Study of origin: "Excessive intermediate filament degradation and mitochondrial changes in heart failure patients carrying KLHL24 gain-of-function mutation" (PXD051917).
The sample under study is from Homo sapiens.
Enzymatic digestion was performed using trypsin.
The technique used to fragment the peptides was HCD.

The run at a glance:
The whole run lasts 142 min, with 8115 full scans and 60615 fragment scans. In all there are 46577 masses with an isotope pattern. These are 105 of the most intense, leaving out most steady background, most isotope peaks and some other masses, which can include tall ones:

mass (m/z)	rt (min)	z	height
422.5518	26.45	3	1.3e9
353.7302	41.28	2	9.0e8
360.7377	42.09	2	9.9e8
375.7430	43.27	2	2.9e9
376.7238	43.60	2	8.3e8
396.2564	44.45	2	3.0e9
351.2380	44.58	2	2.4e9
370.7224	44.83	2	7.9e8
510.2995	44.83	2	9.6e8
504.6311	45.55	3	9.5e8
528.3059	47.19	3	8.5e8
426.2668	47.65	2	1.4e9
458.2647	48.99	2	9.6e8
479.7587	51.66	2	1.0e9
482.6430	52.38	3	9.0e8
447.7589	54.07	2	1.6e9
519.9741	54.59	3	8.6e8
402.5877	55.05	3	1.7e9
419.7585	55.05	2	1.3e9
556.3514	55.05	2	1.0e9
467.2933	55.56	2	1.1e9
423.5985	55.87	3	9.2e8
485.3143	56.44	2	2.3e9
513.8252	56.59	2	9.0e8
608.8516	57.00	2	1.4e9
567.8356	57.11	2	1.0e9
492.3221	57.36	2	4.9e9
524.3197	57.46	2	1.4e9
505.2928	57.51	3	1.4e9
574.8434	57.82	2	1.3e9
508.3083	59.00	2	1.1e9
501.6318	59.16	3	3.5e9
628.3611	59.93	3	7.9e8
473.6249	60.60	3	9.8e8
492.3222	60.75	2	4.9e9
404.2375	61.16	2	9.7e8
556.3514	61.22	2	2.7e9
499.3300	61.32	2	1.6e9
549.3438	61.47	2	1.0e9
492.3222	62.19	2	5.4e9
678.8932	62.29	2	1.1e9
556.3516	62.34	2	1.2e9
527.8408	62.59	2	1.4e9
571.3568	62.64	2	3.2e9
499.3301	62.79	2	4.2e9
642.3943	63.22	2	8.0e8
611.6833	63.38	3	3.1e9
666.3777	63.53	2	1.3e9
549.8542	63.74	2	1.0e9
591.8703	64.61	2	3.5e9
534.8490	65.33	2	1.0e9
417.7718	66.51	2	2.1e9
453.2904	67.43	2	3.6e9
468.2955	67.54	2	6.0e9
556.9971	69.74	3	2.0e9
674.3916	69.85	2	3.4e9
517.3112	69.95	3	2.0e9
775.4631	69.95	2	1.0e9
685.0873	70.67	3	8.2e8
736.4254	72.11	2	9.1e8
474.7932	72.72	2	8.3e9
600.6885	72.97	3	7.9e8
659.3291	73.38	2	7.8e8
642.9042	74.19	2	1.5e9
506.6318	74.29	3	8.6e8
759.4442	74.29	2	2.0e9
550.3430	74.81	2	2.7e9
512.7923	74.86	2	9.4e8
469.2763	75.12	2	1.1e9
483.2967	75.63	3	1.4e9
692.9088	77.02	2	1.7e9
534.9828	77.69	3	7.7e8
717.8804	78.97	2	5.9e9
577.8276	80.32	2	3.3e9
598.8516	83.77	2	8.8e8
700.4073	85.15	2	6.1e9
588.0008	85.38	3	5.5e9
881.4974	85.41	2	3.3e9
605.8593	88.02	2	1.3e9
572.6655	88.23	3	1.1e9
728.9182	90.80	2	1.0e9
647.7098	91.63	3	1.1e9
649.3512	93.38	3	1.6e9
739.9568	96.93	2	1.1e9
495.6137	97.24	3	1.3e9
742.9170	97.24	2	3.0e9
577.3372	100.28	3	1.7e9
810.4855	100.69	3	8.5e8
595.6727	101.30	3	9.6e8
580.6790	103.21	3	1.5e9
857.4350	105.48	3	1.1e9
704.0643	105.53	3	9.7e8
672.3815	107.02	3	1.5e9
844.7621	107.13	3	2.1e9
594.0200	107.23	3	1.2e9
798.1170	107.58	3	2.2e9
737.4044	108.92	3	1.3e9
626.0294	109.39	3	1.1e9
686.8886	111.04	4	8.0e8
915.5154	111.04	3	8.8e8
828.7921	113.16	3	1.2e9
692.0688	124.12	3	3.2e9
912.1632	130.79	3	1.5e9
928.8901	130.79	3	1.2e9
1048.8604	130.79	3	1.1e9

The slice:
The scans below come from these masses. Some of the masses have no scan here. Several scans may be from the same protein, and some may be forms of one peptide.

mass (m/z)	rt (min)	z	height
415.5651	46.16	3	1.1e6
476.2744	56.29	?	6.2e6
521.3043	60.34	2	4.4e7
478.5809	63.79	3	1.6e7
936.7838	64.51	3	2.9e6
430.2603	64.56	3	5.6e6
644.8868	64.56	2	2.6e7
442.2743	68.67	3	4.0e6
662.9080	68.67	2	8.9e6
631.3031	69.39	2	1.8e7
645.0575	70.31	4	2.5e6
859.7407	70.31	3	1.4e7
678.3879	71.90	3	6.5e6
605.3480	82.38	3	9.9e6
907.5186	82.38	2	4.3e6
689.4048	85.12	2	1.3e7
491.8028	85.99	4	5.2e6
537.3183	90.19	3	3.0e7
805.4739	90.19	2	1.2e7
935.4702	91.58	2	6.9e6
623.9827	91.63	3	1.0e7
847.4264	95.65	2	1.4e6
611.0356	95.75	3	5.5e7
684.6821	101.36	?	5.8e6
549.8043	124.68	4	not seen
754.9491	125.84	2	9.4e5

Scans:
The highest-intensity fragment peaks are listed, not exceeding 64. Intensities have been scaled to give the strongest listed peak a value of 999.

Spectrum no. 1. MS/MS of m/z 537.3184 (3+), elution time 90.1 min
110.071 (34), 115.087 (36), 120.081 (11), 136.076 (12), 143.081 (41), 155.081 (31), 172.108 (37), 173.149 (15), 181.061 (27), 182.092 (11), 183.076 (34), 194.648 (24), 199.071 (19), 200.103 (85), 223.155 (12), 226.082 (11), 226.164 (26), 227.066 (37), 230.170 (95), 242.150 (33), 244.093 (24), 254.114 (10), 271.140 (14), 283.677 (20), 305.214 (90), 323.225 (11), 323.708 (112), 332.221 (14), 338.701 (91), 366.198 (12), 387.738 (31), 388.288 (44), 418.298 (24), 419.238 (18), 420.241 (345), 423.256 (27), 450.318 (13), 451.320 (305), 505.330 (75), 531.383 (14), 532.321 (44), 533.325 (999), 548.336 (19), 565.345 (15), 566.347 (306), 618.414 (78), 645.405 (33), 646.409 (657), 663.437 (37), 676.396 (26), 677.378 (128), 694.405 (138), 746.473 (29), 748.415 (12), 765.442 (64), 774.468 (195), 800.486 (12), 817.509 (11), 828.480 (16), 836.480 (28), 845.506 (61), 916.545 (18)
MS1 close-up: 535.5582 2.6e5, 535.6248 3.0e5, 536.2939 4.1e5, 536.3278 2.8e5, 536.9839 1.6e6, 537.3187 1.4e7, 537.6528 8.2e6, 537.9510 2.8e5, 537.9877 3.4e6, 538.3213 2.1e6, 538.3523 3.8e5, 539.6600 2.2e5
Interpreted peaks: internal AA-CO (115.087), internal AA (143.081), internal QA-CO (172.108), internal QA (200.103), y1^2 (226.164), internal LQ (242.150), internal QD (244.093), internal QAA (271.140), y2^2 (283.677), tag ion (305.214), y3-H2O^2 (338.701), b1 (420.241), y1 (451.320), a2 (505.330), b2 (533.325), y2-H2O (548.336), y2 (566.347), a3 (618.414), b3 (646.409), y3-H2O (676.396), y3-NH3 (677.378), y3 (694.405), a4 (746.473), y4-NH3 (748.415), y4 (765.442), b4 (774.468), a5 (817.509), b5-NH3 (828.480), y5 (836.480), b5 (845.506), b6 (916.545)
Peptide candidates:
- (+304.21)-DLLQAAQDK(+304.21) (0.99)
Protein: Laminin subunit beta-2 (LAMB2, P55268)

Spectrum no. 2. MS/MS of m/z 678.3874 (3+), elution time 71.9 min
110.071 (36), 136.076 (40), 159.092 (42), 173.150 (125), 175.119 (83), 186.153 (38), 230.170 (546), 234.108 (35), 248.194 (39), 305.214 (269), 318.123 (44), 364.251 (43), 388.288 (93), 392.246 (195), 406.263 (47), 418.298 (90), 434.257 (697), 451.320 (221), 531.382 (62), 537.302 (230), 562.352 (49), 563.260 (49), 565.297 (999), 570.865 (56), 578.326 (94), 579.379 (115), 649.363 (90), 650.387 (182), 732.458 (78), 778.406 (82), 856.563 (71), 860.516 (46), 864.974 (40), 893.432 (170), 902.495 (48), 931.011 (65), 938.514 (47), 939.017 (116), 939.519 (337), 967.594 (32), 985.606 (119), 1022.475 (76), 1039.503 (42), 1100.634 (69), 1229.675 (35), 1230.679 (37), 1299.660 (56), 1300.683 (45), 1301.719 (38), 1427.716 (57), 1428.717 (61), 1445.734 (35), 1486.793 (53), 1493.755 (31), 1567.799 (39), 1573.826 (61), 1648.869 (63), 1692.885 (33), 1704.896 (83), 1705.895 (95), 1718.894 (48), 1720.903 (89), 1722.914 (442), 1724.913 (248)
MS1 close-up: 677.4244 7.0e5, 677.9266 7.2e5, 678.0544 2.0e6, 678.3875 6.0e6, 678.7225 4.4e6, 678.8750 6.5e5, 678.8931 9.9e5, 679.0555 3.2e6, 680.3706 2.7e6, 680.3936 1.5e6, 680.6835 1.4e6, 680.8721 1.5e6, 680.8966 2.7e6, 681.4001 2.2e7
Interpreted peaks: immonium W (159.092), tag ion (305.214), a1 (364.251), b1 (392.246), y1 (451.320), y2-NH3 (562.352), y4^2 (570.865), b2 (578.326), y2 (579.379), b3 (649.363), b4 (778.406), b5 (893.432), b6 (1022.475)
Peptide candidates:
- (+304.21)-SWAEDEK(+304.21)QK(+304.21) (0.99)
Protein: Laminin subunit beta-2 (LAMB2, P55268)

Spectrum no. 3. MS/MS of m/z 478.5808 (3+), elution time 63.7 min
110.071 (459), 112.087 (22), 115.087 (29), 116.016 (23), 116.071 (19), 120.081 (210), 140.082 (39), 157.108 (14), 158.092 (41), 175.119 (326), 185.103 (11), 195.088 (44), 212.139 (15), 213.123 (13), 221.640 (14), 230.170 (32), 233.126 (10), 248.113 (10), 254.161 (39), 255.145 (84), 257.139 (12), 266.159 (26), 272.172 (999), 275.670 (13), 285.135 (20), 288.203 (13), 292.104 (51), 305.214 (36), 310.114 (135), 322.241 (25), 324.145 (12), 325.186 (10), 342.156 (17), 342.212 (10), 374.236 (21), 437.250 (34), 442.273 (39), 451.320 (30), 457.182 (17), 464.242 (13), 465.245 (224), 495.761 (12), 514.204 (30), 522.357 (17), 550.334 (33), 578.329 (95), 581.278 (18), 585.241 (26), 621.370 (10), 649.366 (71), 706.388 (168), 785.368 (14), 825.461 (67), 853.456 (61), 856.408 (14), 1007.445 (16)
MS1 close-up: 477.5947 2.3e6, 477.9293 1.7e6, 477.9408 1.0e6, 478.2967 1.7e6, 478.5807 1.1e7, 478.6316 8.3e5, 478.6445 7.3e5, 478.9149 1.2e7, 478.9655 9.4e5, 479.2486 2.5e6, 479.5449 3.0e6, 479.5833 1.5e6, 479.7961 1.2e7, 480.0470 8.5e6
Interpreted peaks: immonium H (110.071), immonium R-NH3 (112.087), immonium F (120.081), y1-H2O (157.108), y1-NH3 (158.092), y1 (175.119), internal HG (195.088), y2-H2O (254.161), y2-NH3 (255.145), internal FH-CO (257.139), y2 (272.172), internal FH (285.135), tag ion (305.214), internal HGD (310.114), internal GFH (342.156), a1 (437.250), internal FHGD (457.182), b1 (465.245), b6^2 (495.761), a2 (550.334), b2 (578.329), y5 (581.278), a3 (621.370), b3 (649.366), b4 (706.388), y7 (785.368), a5 (825.461), b5 (853.456), y8 (856.408)
Peptide candidates:
- (+304.21)-C(+57.02)IAGFHGDPR (0.99)
Protein: Laminin subunit beta-2 (LAMB2, P55268)

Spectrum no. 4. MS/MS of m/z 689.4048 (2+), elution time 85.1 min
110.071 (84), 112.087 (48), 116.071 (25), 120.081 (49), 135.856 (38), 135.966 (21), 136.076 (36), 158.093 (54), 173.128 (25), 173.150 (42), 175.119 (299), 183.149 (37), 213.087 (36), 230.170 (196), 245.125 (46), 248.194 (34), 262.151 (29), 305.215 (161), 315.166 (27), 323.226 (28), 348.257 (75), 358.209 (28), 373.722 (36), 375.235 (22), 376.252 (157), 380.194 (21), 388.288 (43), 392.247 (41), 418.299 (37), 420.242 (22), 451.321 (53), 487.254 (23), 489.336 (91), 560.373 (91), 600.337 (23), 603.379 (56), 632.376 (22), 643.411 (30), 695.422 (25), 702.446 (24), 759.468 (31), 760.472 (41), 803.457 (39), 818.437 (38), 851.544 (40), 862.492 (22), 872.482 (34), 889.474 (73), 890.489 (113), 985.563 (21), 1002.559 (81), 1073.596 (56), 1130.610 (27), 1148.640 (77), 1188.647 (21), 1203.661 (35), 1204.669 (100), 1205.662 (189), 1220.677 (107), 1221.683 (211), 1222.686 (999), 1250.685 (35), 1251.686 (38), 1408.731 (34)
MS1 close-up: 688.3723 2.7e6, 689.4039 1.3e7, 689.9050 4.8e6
Interpreted peaks: immonium R-NH3 (112.087), y1-NH3 (158.093), y1 (175.119), y2-NH3 (245.125), y2 (262.151), tag ion (305.215), internal GGSI (315.166), a1 (348.257), y3-NH3 (358.209), y3 (375.235), b1 (376.252), b2 (489.336), b3 (560.373), y6 (632.376), b6 (803.457), y8 (818.437), a7 (862.492), b7-H2O (872.482), y9 (889.474), b7 (890.489), b8-H2O (985.563), y10 (1002.559)
Peptide candidates:
- (+304.21)-ALAEGGSILSR (0.99)
Protein: Laminin subunit beta-2 (LAMB2, P55268)

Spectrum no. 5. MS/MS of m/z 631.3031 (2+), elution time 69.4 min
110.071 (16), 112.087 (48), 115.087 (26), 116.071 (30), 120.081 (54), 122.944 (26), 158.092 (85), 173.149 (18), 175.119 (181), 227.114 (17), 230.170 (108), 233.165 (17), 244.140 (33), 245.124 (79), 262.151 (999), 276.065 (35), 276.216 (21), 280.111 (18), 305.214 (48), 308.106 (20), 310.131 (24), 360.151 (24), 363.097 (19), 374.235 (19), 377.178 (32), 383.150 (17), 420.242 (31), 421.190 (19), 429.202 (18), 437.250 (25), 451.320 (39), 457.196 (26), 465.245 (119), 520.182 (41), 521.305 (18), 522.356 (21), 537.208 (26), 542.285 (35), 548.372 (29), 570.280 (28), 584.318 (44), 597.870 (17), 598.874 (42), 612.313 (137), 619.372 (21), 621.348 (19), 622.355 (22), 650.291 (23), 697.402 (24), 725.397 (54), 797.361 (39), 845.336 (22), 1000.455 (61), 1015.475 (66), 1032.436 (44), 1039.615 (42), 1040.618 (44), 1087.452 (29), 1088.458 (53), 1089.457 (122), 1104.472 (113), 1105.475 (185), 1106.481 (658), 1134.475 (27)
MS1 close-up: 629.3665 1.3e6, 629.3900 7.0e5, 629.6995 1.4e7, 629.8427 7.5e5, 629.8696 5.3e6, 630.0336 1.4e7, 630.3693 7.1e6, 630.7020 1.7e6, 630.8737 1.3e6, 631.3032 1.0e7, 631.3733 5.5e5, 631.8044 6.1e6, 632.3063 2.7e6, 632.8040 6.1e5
Interpreted peaks: immonium R-NH3 (112.087), immonium F (120.081), y1-NH3 (158.092), y1 (175.119), y2-H2O (244.140), y2-NH3 (245.124), y2 (262.151), internal C(+57.02)D (276.065), tag ion (305.214), y3-NH3 (360.151), internal C(+57.02)DS (363.097), y3 (377.178), internal FLC(+57.02) (421.190), a1 (437.250), b1 (465.245), y4-NH3 (520.182), y4 (537.208), a2 (584.318), b2 (612.313), y5 (650.291), a3 (697.402), b3 (725.397), y6 (797.361), b5 (1000.455)
Peptide candidates:
- (+304.21)-C(+57.02)FLC(+57.02)DSR (0.90)
- (+304.21)-C(+57.02)FIC(+57.02)DSR (0.05)
Protein: Laminin subunit beta-2 (LAMB2, P55268) (or a close relative)

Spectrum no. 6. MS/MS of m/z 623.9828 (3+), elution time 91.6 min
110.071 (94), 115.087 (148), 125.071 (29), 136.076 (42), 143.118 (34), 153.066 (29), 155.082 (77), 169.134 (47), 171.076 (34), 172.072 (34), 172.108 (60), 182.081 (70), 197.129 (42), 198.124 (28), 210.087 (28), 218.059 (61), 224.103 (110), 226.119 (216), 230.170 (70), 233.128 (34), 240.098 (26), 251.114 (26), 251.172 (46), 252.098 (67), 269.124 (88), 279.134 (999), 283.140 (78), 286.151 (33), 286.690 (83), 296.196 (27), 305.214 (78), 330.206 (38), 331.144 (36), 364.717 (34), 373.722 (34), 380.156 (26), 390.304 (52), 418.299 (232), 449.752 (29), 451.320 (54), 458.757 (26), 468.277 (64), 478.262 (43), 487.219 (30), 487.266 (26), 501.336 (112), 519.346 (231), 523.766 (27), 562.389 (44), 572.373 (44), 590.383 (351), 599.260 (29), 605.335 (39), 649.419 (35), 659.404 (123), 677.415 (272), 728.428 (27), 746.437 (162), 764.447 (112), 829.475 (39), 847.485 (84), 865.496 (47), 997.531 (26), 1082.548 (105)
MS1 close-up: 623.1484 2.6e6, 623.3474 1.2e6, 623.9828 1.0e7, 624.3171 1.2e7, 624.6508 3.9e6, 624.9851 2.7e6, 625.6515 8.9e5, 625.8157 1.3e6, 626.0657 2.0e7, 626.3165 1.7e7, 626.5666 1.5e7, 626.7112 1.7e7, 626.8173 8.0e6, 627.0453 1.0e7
Interpreted peaks: immonium Y (136.076), internal GP (155.082), internal NG (172.072), y1 (182.081), internal PQ-CO (198.124), internal C(+57.02)G (218.059), internal PQ (226.119), internal NGP (269.124), y2 (279.134), internal GPQ (283.140), tag ion (305.214), internal C(+57.02)GL (331.144), a1 (390.304), b1 (418.299), y4-NH3 (487.219), b2-H2O (501.336), b2 (519.346), a3 (562.389), b3-H2O (572.373), b3 (590.383), a4 (649.419), b4-H2O (659.404), b4 (677.415), b5-H2O (746.437), b5 (764.447), b6-H2O (847.485), b6 (865.496), b8 (1082.548)
Peptide candidates:
- (+304.21)-LTASSTC(+57.02)GLNGPQPY (0.99)
Protein: Laminin subunit beta-2 (LAMB2, P55268)

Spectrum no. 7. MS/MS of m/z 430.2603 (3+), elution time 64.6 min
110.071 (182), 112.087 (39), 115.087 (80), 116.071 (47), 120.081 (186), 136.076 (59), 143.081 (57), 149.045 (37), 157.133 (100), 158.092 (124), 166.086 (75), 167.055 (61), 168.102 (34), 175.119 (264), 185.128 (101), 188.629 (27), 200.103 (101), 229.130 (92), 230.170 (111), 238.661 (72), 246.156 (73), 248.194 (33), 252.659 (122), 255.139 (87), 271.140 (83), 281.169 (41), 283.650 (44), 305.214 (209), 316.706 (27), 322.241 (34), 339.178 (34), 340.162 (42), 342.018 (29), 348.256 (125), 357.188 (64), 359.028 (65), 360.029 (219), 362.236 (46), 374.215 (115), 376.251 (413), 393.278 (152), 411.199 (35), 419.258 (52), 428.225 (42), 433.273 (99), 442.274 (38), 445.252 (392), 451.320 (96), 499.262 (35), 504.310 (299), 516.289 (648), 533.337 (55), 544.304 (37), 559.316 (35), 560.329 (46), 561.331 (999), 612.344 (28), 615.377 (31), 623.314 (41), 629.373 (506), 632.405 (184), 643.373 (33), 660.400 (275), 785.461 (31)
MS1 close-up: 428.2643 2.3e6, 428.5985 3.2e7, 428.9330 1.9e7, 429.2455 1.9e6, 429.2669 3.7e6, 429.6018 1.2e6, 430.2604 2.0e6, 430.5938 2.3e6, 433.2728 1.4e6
Interpreted peaks: immonium R-NH3 (112.087), internal AA-CO (115.087), internal AA (143.081), internal LA-CO (157.133), y1-NH3 (158.092), y1 (175.119), internal LA (185.128), internal AQ (200.103), y2-NH3 (229.130), y2 (246.156), internal AAQ (271.140), tag ion (305.214), a1 (348.256), y3-NH3 (357.188), y3 (374.215), b1 (376.251), y4-NH3 (428.225), y4 (445.252), y5-NH3 (499.262), b2 (504.310), y5 (516.289), a3 (533.337), b3-NH3 (544.304), b3 (561.331), y6-NH3 (612.344), y6 (629.373), a4 (632.405), b4-NH3 (643.373), b4 (660.400), y8 (785.461)
Peptide candidates:
- (+304.21)-AQGVLAAQAR (0.99)
Protein: Laminin subunit beta-2 (LAMB2, P55268)

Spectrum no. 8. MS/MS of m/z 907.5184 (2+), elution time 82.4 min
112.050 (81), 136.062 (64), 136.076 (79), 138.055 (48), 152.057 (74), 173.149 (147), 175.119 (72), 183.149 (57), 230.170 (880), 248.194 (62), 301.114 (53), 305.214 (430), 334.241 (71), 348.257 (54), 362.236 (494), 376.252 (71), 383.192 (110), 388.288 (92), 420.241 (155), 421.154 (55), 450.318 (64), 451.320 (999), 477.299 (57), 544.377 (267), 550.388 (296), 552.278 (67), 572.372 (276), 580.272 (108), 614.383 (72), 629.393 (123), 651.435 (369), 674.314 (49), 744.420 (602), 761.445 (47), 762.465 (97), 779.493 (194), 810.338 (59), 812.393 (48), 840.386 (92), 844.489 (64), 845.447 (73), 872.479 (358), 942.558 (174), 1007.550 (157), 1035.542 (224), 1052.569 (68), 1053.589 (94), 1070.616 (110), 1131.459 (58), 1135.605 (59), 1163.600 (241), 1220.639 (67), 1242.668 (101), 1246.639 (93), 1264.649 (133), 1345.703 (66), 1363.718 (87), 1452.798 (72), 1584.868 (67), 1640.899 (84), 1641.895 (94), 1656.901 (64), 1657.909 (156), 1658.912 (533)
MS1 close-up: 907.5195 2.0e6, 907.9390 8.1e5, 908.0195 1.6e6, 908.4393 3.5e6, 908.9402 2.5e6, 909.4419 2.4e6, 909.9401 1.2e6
Interpreted peaks: immonium Y (136.076), internal GDQ (301.114), tag ion (305.214), a1 (334.241), b1 (362.236), internal PLGD (383.192), y1 (451.320), a3 (544.377), y2 (550.388), b3 (572.372), b4 (629.393), y3 (651.435), internal PLGDQY (674.314), b5 (744.420), y4-NH3 (762.465), y4 (779.493), a6 (844.489), b6 (872.479), y5 (942.558), a7 (1007.550), b7 (1035.542), y6-NH3 (1053.589), y6 (1070.616), a8 (1135.605), b8 (1163.600), y8 (1242.668), b9-H2O (1246.639), b9 (1264.649), b10-H2O (1345.703), b10 (1363.718), y10 (1452.798)
Peptide candidates:
- (+304.21)-GPLGDQYQTVK(+304.21) (0.99)
Protein: Laminin subunit beta-2 (LAMB2, P55268)

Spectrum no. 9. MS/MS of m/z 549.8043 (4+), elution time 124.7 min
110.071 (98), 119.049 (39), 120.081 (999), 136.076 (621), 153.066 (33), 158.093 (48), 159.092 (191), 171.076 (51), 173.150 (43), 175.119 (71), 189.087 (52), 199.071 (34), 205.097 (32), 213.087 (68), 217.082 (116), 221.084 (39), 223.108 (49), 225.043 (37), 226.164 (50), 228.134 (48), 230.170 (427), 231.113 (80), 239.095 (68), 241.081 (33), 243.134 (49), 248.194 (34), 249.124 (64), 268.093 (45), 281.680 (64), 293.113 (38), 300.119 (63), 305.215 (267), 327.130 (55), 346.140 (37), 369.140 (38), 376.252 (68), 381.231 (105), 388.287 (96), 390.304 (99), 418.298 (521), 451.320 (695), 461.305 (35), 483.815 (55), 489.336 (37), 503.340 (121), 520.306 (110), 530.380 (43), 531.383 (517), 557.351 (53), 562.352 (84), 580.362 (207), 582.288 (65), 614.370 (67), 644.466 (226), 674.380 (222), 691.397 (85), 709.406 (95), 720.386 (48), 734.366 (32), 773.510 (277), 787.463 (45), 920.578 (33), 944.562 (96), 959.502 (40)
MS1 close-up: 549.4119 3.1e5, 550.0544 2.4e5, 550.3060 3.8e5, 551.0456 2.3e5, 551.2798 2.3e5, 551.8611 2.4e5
Interpreted peaks: immonium F (120.081), immonium Y (136.076), internal TS-H2O (171.076), internal TS (189.087), internal TD-H2O (199.071), internal TD (217.082), y1^2 (226.164), internal FT-H2O (231.113), internal LE (243.134), internal FT (249.124), y2-H2O^2 (281.680), internal YE (293.113), tag ion (305.215), a1 (390.304), b1 (418.298), y1 (451.320), b2 (531.383), y2-H2O (562.352), y2 (580.362), b3 (644.466), y3-H2O (691.397), y3 (709.406), b4 (773.510), b5 (920.578), y5 (959.502)
Peptide candidates:
- (+304.21)-LLLEFTDTSYEEK(+304.21) (0.99)
Protein: Glutathione S-transferase Mu 3 (GSTM3, P21266)

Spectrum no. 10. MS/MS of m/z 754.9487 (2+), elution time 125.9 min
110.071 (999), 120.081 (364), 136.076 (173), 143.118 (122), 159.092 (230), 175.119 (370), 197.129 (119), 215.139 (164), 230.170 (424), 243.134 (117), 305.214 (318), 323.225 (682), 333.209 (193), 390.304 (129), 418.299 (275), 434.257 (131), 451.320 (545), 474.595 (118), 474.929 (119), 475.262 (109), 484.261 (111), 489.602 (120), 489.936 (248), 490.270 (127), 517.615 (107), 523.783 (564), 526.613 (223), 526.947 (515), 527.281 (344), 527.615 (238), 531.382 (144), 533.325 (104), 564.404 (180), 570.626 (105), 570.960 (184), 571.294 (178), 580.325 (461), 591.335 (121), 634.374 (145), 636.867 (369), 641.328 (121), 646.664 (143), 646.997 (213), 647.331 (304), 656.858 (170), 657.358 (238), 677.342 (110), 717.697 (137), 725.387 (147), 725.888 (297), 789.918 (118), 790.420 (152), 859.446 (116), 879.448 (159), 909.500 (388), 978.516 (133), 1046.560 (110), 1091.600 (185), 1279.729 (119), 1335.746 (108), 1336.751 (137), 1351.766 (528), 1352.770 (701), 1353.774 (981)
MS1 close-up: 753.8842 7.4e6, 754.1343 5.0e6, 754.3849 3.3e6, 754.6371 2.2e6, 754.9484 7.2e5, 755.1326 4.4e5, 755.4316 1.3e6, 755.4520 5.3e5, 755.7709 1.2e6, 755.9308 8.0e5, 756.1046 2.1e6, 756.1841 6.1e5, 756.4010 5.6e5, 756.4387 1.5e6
Interpreted peaks: immonium F (120.081), immonium W (159.092), y1 (175.119), tag ion (305.214), a1 (390.304), b1 (418.299), b2 (531.382), y5-NH3 (571.294), y8 (879.448), y9 (978.516), y10 (1091.600)
Peptide candidates:
- (+304.21)-LLVSGFWGVAR (0.90)
Protein: 7-dehydrocholesterol reductase (DHCR7, Q9UBM7)

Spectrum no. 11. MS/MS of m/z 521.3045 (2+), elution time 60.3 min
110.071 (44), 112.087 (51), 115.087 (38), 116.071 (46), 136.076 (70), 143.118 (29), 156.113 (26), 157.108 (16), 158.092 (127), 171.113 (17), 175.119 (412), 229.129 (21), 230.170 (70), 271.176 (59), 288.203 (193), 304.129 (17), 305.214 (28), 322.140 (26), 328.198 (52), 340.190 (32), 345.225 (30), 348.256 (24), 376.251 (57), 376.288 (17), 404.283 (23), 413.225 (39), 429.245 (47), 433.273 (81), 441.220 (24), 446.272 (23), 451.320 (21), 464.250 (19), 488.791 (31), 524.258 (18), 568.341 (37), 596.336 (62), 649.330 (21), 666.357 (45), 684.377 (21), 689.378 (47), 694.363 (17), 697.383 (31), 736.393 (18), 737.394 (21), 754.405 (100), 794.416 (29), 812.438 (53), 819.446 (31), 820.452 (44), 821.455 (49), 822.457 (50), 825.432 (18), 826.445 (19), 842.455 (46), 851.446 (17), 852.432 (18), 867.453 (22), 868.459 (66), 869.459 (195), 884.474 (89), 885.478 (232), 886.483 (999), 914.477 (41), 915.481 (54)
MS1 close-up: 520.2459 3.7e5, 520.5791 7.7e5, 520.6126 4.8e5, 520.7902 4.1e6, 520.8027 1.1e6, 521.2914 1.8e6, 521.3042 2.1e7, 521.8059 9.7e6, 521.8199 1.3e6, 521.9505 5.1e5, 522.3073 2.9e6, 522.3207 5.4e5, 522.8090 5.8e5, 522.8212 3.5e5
Interpreted peaks: immonium R-NH3 (112.087), immonium Y (136.076), y1-H2O (157.108), y1-NH3 (158.092), y1 (175.119), y2-NH3 (271.176), y2 (288.203), internal GYT-H2O (304.129), tag ion (305.214), internal GYT (322.140), y3-NH3 (328.198), y3 (345.225), a1 (348.256), b1 (376.251), y4-NH3 (429.245), b2 (433.273), y4 (446.272), a3 (568.341), b3 (596.336), y6-NH3 (649.330), y6 (666.357), b4 (697.383), b5-H2O (736.393), b5 (754.405)
Peptide candidates:
- (+304.21)-AGYTGLR (0.99)
Protein: Laminin subunit beta-2 (LAMB2, P55268)

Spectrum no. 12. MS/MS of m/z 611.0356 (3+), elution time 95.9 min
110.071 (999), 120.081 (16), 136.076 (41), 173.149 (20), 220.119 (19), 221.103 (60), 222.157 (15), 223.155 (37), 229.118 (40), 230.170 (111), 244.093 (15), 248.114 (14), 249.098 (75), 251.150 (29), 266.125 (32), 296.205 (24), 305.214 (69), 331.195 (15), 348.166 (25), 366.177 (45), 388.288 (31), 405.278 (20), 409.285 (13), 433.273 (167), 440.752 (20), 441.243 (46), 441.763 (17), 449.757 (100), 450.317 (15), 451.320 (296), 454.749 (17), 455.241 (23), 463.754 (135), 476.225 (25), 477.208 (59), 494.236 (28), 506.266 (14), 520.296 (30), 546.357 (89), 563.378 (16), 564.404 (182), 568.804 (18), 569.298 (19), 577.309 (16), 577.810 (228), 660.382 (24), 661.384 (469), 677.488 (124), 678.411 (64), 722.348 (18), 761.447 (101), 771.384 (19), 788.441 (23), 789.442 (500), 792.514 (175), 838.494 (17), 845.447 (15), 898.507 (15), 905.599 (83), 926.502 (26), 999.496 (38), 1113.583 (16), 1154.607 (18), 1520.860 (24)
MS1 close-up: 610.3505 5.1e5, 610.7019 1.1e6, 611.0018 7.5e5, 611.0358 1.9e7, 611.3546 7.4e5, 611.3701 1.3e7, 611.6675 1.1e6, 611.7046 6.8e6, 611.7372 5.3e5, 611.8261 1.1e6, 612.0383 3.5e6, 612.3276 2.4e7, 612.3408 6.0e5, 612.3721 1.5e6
Interpreted peaks: immonium H (110.071), internal HL-CO (223.155), internal LD (229.118), internal DQ (244.093), internal HL (251.150), internal QH (266.125), tag ion (305.214), internal HLD (366.177), a1 (405.278), b1 (433.273), y1 (451.320), b5-H2O^2 (454.749), b5-NH3^2 (455.241), b5^2 (463.754), internal LDQH (494.236), b6^2 (520.296), b2 (546.357), y2 (564.404), b7-H2O^2 (568.804), b7-NH3^2 (569.298), b7^2 (577.810), b3 (661.384), y3 (677.488), a4 (761.447), b4 (789.442), y4 (792.514), a5 (898.507), y5 (905.599), b5 (926.502), b7 (1154.607)
Peptide candidates:
- (+304.21)-QLDQHLDLLK(+304.21) (0.99)
Protein: Laminin subunit beta-2 (LAMB2, P55268)

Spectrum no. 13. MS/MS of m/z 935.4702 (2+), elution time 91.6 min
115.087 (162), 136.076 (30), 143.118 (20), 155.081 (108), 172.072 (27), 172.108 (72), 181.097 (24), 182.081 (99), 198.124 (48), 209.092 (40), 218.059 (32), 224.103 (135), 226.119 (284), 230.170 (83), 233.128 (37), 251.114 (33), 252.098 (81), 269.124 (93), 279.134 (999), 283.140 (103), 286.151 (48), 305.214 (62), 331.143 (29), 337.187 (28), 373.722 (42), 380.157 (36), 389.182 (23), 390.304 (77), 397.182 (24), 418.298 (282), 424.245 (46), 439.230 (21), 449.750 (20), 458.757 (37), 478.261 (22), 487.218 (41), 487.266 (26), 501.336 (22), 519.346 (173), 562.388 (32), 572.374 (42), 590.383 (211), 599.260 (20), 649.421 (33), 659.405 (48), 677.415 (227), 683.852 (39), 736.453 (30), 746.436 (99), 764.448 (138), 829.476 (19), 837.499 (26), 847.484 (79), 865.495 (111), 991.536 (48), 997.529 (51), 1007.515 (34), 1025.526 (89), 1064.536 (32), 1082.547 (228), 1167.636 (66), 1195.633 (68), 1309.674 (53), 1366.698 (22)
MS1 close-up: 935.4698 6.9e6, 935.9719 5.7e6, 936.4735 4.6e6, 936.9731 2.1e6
Same neutral mass as scan 6, in a different charge state and at about the same time. Recurring here: scan 6's b2, b3, b4, b5, b6, b8, y1 and y2.
Interpreted peaks: immonium Y (136.076), internal GP (155.081), internal NG (172.072), y1 (182.081), internal PQ-CO (198.124), internal C(+57.02)G (218.059), internal PQ (226.119), internal NGP (269.124), y2 (279.134), internal GPQ (283.140), tag ion (305.214), internal C(+57.02)GL (331.143), y3-H2O (389.182), a1 (390.304), internal NGPQ (397.182), b1 (418.298), y4-NH3 (487.218), b2-H2O (501.336), b2 (519.346), a3 (562.388), b3-H2O (572.374), b3 (590.383), a4 (649.421), b4-H2O (659.405), b4 (677.415), a5 (736.453), b5-H2O (746.436), b5 (764.448), a6 (837.499), b6-H2O (847.484), b6 (865.495), a7 (997.529), b7-H2O (1007.515), b7 (1025.526), b8-H2O (1064.536), b8 (1082.547), a9 (1167.636), b9 (1195.633), b10 (1309.674), b11 (1366.698)
Peptide candidates:
- (+304.21)-LTASSTC(+57.02)GLNGPQPY (0.99)
Protein: Laminin subunit beta-2 (LAMB2, P55268)

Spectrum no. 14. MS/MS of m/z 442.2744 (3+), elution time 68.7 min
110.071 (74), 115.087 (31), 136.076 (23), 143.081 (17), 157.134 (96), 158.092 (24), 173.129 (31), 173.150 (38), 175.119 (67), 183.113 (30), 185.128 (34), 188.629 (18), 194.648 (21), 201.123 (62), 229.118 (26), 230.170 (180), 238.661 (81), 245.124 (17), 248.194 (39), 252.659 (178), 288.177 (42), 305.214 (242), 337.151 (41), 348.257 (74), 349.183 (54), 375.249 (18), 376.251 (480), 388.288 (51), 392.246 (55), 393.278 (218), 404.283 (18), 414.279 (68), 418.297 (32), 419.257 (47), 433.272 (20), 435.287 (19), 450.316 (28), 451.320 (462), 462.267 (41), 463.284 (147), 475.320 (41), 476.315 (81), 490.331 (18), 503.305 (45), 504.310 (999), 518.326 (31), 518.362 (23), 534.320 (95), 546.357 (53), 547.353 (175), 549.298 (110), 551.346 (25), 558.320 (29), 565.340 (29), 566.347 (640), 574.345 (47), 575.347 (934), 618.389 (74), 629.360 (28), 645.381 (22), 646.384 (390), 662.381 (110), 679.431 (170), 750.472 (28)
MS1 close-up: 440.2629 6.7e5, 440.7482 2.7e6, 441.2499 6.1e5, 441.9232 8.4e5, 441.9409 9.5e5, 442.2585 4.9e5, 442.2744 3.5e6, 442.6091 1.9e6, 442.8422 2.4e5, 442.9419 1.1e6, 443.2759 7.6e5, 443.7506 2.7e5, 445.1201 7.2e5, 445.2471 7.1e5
Interpreted peaks: internal AA-CO (115.087), internal AA (143.081), internal AL-CO (157.134), internal AL (185.128), internal LD-CO (201.123), internal LD (229.118), tag ion (305.214), a1 (348.257), b1 (376.251), y1 (451.320), a2 (476.315), b2 (504.310), a3 (547.353), b3-NH3 (558.320), y2 (566.347), b3 (575.347), a4 (618.389), b4-NH3 (629.360), b4 (646.384), y3 (679.431), y4 (750.472)
Peptide candidates:
- (+304.21)-AQAALDK(+304.21) (0.99)
Protein: Laminin subunit beta-2 (LAMB2, P55268)

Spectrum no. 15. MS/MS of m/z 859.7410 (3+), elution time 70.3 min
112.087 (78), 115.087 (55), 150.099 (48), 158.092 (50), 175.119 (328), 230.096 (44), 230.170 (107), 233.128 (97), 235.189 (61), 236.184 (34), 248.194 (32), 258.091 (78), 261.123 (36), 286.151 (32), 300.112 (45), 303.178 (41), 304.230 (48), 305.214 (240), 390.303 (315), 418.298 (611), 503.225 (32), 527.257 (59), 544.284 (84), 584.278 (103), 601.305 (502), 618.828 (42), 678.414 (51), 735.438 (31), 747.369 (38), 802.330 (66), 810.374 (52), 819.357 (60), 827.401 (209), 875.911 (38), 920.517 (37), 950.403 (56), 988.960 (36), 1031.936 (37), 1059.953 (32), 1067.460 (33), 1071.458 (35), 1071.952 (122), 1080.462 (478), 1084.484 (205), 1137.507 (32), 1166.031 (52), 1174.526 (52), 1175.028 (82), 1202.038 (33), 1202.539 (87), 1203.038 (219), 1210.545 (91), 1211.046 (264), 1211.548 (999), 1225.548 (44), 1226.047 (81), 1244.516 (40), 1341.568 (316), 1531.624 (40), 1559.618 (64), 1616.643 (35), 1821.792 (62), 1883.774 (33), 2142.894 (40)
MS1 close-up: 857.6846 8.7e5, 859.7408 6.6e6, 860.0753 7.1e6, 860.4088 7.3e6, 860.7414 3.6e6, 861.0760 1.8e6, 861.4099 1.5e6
Interpreted peaks: immonium R-NH3 (112.087), y1-NH3 (158.092), y1 (175.119), internal PC(+57.02)-CO (230.096), internal PY-CO (233.128), internal PC(+57.02) (258.091), internal PY (261.123), y2-NH3 (286.151), y2 (303.178), tag ion (305.214), a1 (390.303), b1 (418.298), internal PYGGQ (503.225), y5-NH3 (527.257), y5 (544.284), y6-NH3 (584.278), y6 (601.305), b8^2 (618.828), b3 (678.414), b4 (735.438), b10^2 (747.369), y8-NH3 (810.374), y8 (827.401), b12^2 (875.911), b6 (920.517), y17^2 (950.403), b14^2 (988.960), y18^2 (1031.936), y10-NH3 (1067.460), y19-H2O^2 (1071.458), y19-NH3^2 (1071.952), y19^2 (1080.462), y10 (1084.484), y11 (1244.516), y12 (1341.568), y19-NH3 (2142.894)
Peptide candidates:
- (+304.21)-LPYGGQC(+57.02)RPC(+57.02)PC(+57.02)PEGPGSQR (0.99)
Protein: Laminin subunit beta-2 (LAMB2, P55268)

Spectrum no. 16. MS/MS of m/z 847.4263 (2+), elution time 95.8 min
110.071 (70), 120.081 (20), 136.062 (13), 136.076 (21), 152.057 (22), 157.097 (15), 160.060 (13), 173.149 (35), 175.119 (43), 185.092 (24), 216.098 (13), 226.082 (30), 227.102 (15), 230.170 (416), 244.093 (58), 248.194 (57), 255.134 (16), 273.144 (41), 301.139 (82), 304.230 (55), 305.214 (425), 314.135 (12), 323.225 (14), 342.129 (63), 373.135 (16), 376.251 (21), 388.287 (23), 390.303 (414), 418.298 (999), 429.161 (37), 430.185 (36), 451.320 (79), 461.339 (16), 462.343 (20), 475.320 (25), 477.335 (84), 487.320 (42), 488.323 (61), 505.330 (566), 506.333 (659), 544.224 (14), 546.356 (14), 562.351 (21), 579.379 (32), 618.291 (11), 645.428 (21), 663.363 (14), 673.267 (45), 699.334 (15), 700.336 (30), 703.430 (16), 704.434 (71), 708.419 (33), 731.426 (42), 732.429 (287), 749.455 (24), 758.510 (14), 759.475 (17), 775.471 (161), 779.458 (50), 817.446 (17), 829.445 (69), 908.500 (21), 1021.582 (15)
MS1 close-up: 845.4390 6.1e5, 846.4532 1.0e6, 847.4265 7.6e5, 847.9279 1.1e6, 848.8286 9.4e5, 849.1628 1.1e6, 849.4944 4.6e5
Interpreted peaks: no assignments
Peptide candidates: no reliable match

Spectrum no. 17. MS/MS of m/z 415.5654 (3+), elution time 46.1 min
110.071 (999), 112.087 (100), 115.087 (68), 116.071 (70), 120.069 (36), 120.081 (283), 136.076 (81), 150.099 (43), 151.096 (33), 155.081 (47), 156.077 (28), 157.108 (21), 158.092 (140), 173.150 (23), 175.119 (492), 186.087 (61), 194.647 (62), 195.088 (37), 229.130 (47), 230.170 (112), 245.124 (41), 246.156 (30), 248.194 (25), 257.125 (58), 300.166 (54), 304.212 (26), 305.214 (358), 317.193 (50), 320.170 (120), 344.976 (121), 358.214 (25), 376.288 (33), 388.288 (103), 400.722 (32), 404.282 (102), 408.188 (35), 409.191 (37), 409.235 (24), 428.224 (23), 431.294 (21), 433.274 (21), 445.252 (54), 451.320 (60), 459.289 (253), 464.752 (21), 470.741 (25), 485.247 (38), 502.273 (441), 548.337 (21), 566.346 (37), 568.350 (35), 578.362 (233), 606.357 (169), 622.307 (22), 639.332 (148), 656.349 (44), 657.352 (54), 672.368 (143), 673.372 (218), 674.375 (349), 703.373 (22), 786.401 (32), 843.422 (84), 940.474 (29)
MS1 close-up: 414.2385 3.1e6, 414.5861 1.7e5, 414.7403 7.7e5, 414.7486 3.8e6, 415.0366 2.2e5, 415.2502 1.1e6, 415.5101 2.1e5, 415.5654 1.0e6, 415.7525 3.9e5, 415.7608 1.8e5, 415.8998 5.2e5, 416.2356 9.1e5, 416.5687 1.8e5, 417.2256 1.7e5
Interpreted peaks: immonium H (110.071), immonium R-NH3 (112.087), immonium F (120.081), y1-H2O (157.108), y1-NH3 (158.092), y1 (175.119), internal GQ (186.087), internal HG (195.088), y2-NH3 (229.130), y2 (246.156), internal GQA (257.125), y3-NH3 (300.166), tag ion (305.214), y3 (317.193), y6^2 (320.170), b5^2 (400.722), y4-NH3 (428.224), a2 (431.294), y4 (445.252), b2 (459.289), b6^2 (464.752), y5-NH3 (485.247), y5 (502.273), a3 (578.362), b3 (606.357), y6-NH3 (622.307), y6 (639.332), y7 (786.401), y8 (843.422)
Peptide candidates:
- (+304.21)-PGFHGQAAR (0.99)
Protein: Laminin subunit beta-2 (LAMB2, P55268)

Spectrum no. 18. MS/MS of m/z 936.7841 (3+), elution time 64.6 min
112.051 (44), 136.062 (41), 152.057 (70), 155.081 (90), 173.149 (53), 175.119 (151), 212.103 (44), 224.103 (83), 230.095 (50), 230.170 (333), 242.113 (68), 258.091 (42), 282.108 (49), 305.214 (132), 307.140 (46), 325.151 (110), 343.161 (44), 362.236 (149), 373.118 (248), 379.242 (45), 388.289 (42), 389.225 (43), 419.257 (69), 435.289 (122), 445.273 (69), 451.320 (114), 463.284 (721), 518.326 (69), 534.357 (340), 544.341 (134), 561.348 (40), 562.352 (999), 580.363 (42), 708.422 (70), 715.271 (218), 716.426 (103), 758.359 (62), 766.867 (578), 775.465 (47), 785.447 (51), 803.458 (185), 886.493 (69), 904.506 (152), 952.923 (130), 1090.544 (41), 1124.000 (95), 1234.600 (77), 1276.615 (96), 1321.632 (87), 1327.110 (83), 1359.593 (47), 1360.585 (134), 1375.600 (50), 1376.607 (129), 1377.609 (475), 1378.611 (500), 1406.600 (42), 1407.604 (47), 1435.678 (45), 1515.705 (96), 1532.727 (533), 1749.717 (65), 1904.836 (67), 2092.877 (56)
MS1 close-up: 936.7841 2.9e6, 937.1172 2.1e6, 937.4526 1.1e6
Interpreted peaks: internal PG (155.081), y1 (175.119), internal PN (212.103), internal PGS-H2O (224.103), internal PC(+57.02)-CO (230.095), internal PGS (242.113), internal PC(+57.02) (258.091), tag ion (305.214), internal PGST (343.161), b1 (362.236), internal PC(+57.02)D (373.118), a2 (435.289), b2-H2O (445.273), b2 (463.284), a3 (534.357), b3-H2O (544.341), b3 (562.352), b5 (716.426), y10-NH3^2 (758.359), y10^2 (766.867), a6 (775.465), b6-H2O (785.447), b6 (803.458), b7-H2O (886.493), b7 (904.506), y13^2 (952.923), y5 (1090.544), y17^2 (1124.000), y7 (1234.600), b10 (1276.615), y8 (1321.632), y9 (1435.678), y10-NH3 (1515.705), y10 (1532.727), y13 (1904.836)
Peptide candidates:
- (+304.21)-GTVPGSTPC(+57.02)DPNSGSC(+57.02)YC(+57.02)K(+304.21)R (0.99)
Protein: Laminin subunit beta-2 (LAMB2, P55268)

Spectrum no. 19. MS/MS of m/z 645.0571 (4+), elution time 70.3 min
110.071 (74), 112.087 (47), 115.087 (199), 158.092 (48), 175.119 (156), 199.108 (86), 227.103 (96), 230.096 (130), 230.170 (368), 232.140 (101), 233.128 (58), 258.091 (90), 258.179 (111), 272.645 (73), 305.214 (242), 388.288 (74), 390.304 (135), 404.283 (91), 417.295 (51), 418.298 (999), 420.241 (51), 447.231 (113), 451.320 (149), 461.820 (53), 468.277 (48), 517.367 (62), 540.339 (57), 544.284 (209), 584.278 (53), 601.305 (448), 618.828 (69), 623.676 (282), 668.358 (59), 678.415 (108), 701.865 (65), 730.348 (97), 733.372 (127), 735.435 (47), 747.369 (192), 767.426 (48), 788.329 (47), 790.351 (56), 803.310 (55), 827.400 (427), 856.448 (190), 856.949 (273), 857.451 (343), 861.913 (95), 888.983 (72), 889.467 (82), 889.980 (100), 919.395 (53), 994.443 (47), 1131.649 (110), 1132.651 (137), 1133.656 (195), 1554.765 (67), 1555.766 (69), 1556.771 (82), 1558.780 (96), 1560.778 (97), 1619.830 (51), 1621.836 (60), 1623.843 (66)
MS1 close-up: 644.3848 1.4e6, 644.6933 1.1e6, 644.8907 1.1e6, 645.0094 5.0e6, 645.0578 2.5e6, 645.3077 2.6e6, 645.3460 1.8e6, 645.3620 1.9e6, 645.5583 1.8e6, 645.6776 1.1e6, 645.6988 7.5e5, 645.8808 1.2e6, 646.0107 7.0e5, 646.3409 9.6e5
Same neutral mass as scan 15, at another charge and at about the same time. Recurring here: that scan's b3, b4, b8^2, b10^2, y1, y5, y6 and y8.
Interpreted peaks: immonium R-NH3 (112.087), y1-NH3 (158.092), y1 (175.119), y5^2 (272.645), tag ion (305.214), a1 (390.304), b1 (418.298), y4 (447.231), y5 (544.284), y6-NH3 (584.278), y6 (601.305), b8^2 (618.828), b3 (678.415), y7 (730.348), b4 (735.435), b10^2 (747.369), y8 (827.400)
Peptide candidates:
- (+304.21)-LPYGGQC(+57.02)RPC(+57.02)PC(+57.02)PEGPGSQR (0.99)
Protein: Laminin subunit beta-2 (LAMB2, P55268)

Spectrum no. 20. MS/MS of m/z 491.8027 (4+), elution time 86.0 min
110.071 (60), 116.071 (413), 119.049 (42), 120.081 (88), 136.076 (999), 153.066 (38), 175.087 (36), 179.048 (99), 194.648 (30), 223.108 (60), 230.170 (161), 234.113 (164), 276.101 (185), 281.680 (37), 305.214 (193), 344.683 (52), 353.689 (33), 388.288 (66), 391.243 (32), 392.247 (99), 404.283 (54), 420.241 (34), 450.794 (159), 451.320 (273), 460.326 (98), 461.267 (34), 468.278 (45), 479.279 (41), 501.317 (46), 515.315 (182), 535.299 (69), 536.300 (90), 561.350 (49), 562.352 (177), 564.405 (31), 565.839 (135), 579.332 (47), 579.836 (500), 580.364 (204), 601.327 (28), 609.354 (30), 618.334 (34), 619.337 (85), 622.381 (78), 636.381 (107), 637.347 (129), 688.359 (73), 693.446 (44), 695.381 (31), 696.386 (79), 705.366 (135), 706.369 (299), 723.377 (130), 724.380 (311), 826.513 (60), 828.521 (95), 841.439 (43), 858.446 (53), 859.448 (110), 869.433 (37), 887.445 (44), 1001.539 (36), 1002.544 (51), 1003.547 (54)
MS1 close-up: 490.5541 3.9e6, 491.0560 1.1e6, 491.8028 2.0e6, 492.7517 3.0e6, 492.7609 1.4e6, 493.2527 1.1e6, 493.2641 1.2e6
Interpreted peaks: immonium Y (136.076), y2-H2O^2 (281.680), tag ion (305.214), b2^2 (450.794), y1 (451.320), b1 (468.278), b3^2 (515.315), y2-H2O (562.352), b4^2 (579.836), y2 (580.364), b5^2 (636.381), y3 (693.446)
Peptide candidates:
- (+304.21)-YK(+304.21)EELIEK(+304.21) (0.99)
Protein: Ribosomal protein uL24-like (RPL26L1, Q9UNX3)

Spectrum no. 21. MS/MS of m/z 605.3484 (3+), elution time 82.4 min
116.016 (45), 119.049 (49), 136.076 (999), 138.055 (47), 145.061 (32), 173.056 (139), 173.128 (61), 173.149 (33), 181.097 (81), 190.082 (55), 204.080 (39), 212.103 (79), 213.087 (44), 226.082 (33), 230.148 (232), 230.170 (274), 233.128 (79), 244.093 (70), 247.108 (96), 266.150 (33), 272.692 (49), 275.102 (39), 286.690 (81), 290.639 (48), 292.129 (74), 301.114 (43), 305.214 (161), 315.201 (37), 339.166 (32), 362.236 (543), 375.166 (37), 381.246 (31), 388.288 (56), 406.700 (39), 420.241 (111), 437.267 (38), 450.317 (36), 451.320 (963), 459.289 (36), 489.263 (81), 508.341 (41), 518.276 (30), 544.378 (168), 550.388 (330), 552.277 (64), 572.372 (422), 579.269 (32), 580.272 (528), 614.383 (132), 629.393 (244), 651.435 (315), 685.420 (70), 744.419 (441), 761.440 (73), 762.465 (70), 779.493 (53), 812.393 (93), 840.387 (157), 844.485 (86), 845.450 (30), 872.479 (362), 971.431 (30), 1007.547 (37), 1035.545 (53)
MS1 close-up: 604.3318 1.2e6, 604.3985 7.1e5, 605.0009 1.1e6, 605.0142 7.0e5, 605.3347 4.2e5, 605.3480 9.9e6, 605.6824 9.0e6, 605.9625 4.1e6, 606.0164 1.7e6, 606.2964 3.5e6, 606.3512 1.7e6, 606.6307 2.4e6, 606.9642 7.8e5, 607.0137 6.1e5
Same neutral mass as scan 8, in a different charge state and at about the same time. The peaks in common include scan 8's b4, b5, b6, b7, y1, y2, y3 and y4.
Interpreted peaks: immonium Y (136.076), internal GD-CO (145.061), internal GD (173.056), internal DQ (244.093), internal QY (292.129), internal GDQ (301.114), tag ion (305.214), b1 (362.236), y4-H2O^2 (381.246), y1 (451.320), b2 (459.289), a3 (544.378), y2 (550.388), b3 (572.372), b4 (629.393), y3 (651.435), b5 (744.419), y4-NH3 (762.465), y4 (779.493), a6 (844.485), b6 (872.479), a7 (1007.547), b7 (1035.545)
Peptide candidates:
- (+304.21)-GPLGDQYQTVK(+304.21) (0.99)
Protein: Laminin subunit beta-2 (LAMB2, P55268)
Further peaks fit a co-eluting peptide: (+304.21)-DC(+57.02)PYMC(+57.02)AYK(+304.21) (3+, m/z 605.96): b2 (580.272), y2 (614.383), y3 (685.420), b4 (840.387), y4 (845.450), b5 (971.431)

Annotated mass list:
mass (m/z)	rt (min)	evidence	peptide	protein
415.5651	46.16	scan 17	(+304.21)-PGFHGQAAR	LAMB2
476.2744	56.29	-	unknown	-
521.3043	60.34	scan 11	(+304.21)-AGYTGLR	LAMB2
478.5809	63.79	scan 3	(+304.21)-C(+57.02)IAGFHGDPR	LAMB2
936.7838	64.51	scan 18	(+304.21)-GTVPGSTPC(+57.02)DPNSGSC(+57.02)YC(+57.02)K(+304.21)R	LAMB2
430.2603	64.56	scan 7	(+304.21)-AQGVLAAQAR	LAMB2
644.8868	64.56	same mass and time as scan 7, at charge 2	(+304.21)-AQGVLAAQAR	LAMB2
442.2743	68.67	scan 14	(+304.21)-AQAALDK(+304.21)	LAMB2
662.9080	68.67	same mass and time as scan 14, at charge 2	(+304.21)-AQAALDK(+304.21)	LAMB2
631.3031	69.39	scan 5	(+304.21)-C(+57.02)FLC(+57.02)DSR	LAMB2 (or a close relative)
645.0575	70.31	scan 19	(+304.21)-LPYGGQC(+57.02)RPC(+57.02)PC(+57.02)PEGPGSQR	LAMB2
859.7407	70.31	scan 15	(+304.21)-LPYGGQC(+57.02)RPC(+57.02)PC(+57.02)PEGPGSQR	LAMB2
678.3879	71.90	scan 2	(+304.21)-SWAEDEK(+304.21)QK(+304.21)	LAMB2
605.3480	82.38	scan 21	(+304.21)-GPLGDQYQTVK(+304.21)	LAMB2
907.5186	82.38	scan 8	(+304.21)-GPLGDQYQTVK(+304.21)	LAMB2
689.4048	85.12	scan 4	(+304.21)-ALAEGGSILSR	LAMB2
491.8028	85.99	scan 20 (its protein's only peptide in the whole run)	(+304.21)-YK(+304.21)EELIEK(+304.21)	RPL26L1 (rests on one peptide)
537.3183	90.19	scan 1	(+304.21)-DLLQAAQDK(+304.21)	LAMB2
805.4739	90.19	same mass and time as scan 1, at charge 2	(+304.21)-DLLQAAQDK(+304.21)	LAMB2
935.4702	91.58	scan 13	(+304.21)-LTASSTC(+57.02)GLNGPQPY	LAMB2
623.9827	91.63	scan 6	(+304.21)-LTASSTC(+57.02)GLNGPQPY	LAMB2
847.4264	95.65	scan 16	unknown	-
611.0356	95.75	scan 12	(+304.21)-QLDQHLDLLK(+304.21)	LAMB2
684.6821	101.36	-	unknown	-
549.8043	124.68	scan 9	(+304.21)-LLLEFTDTSYEEK(+304.21)	GSTM3
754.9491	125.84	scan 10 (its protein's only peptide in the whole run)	(+304.21)-LLVSGFWGVAR	DHCR7 (rests on one peptide)

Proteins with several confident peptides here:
- Scans 1, 2, 3, 4, 5, 6, 7, 8, 11, 12, 13, 14, 15, 17, 18, 19 and 21: 14 peptides of Laminin subunit beta-2 (LAMB2, P55268). These scans cover residues 62-76, 88-94, 476-495, 908-937, 958-964, 1024-1032, 1313-1322, 1466-1476, 1491-1497, 1595-1603, 1704-1714, 1721-1730 and 1740-1748 of its 1798 residues. 1 of the peptides could also come from a close relative.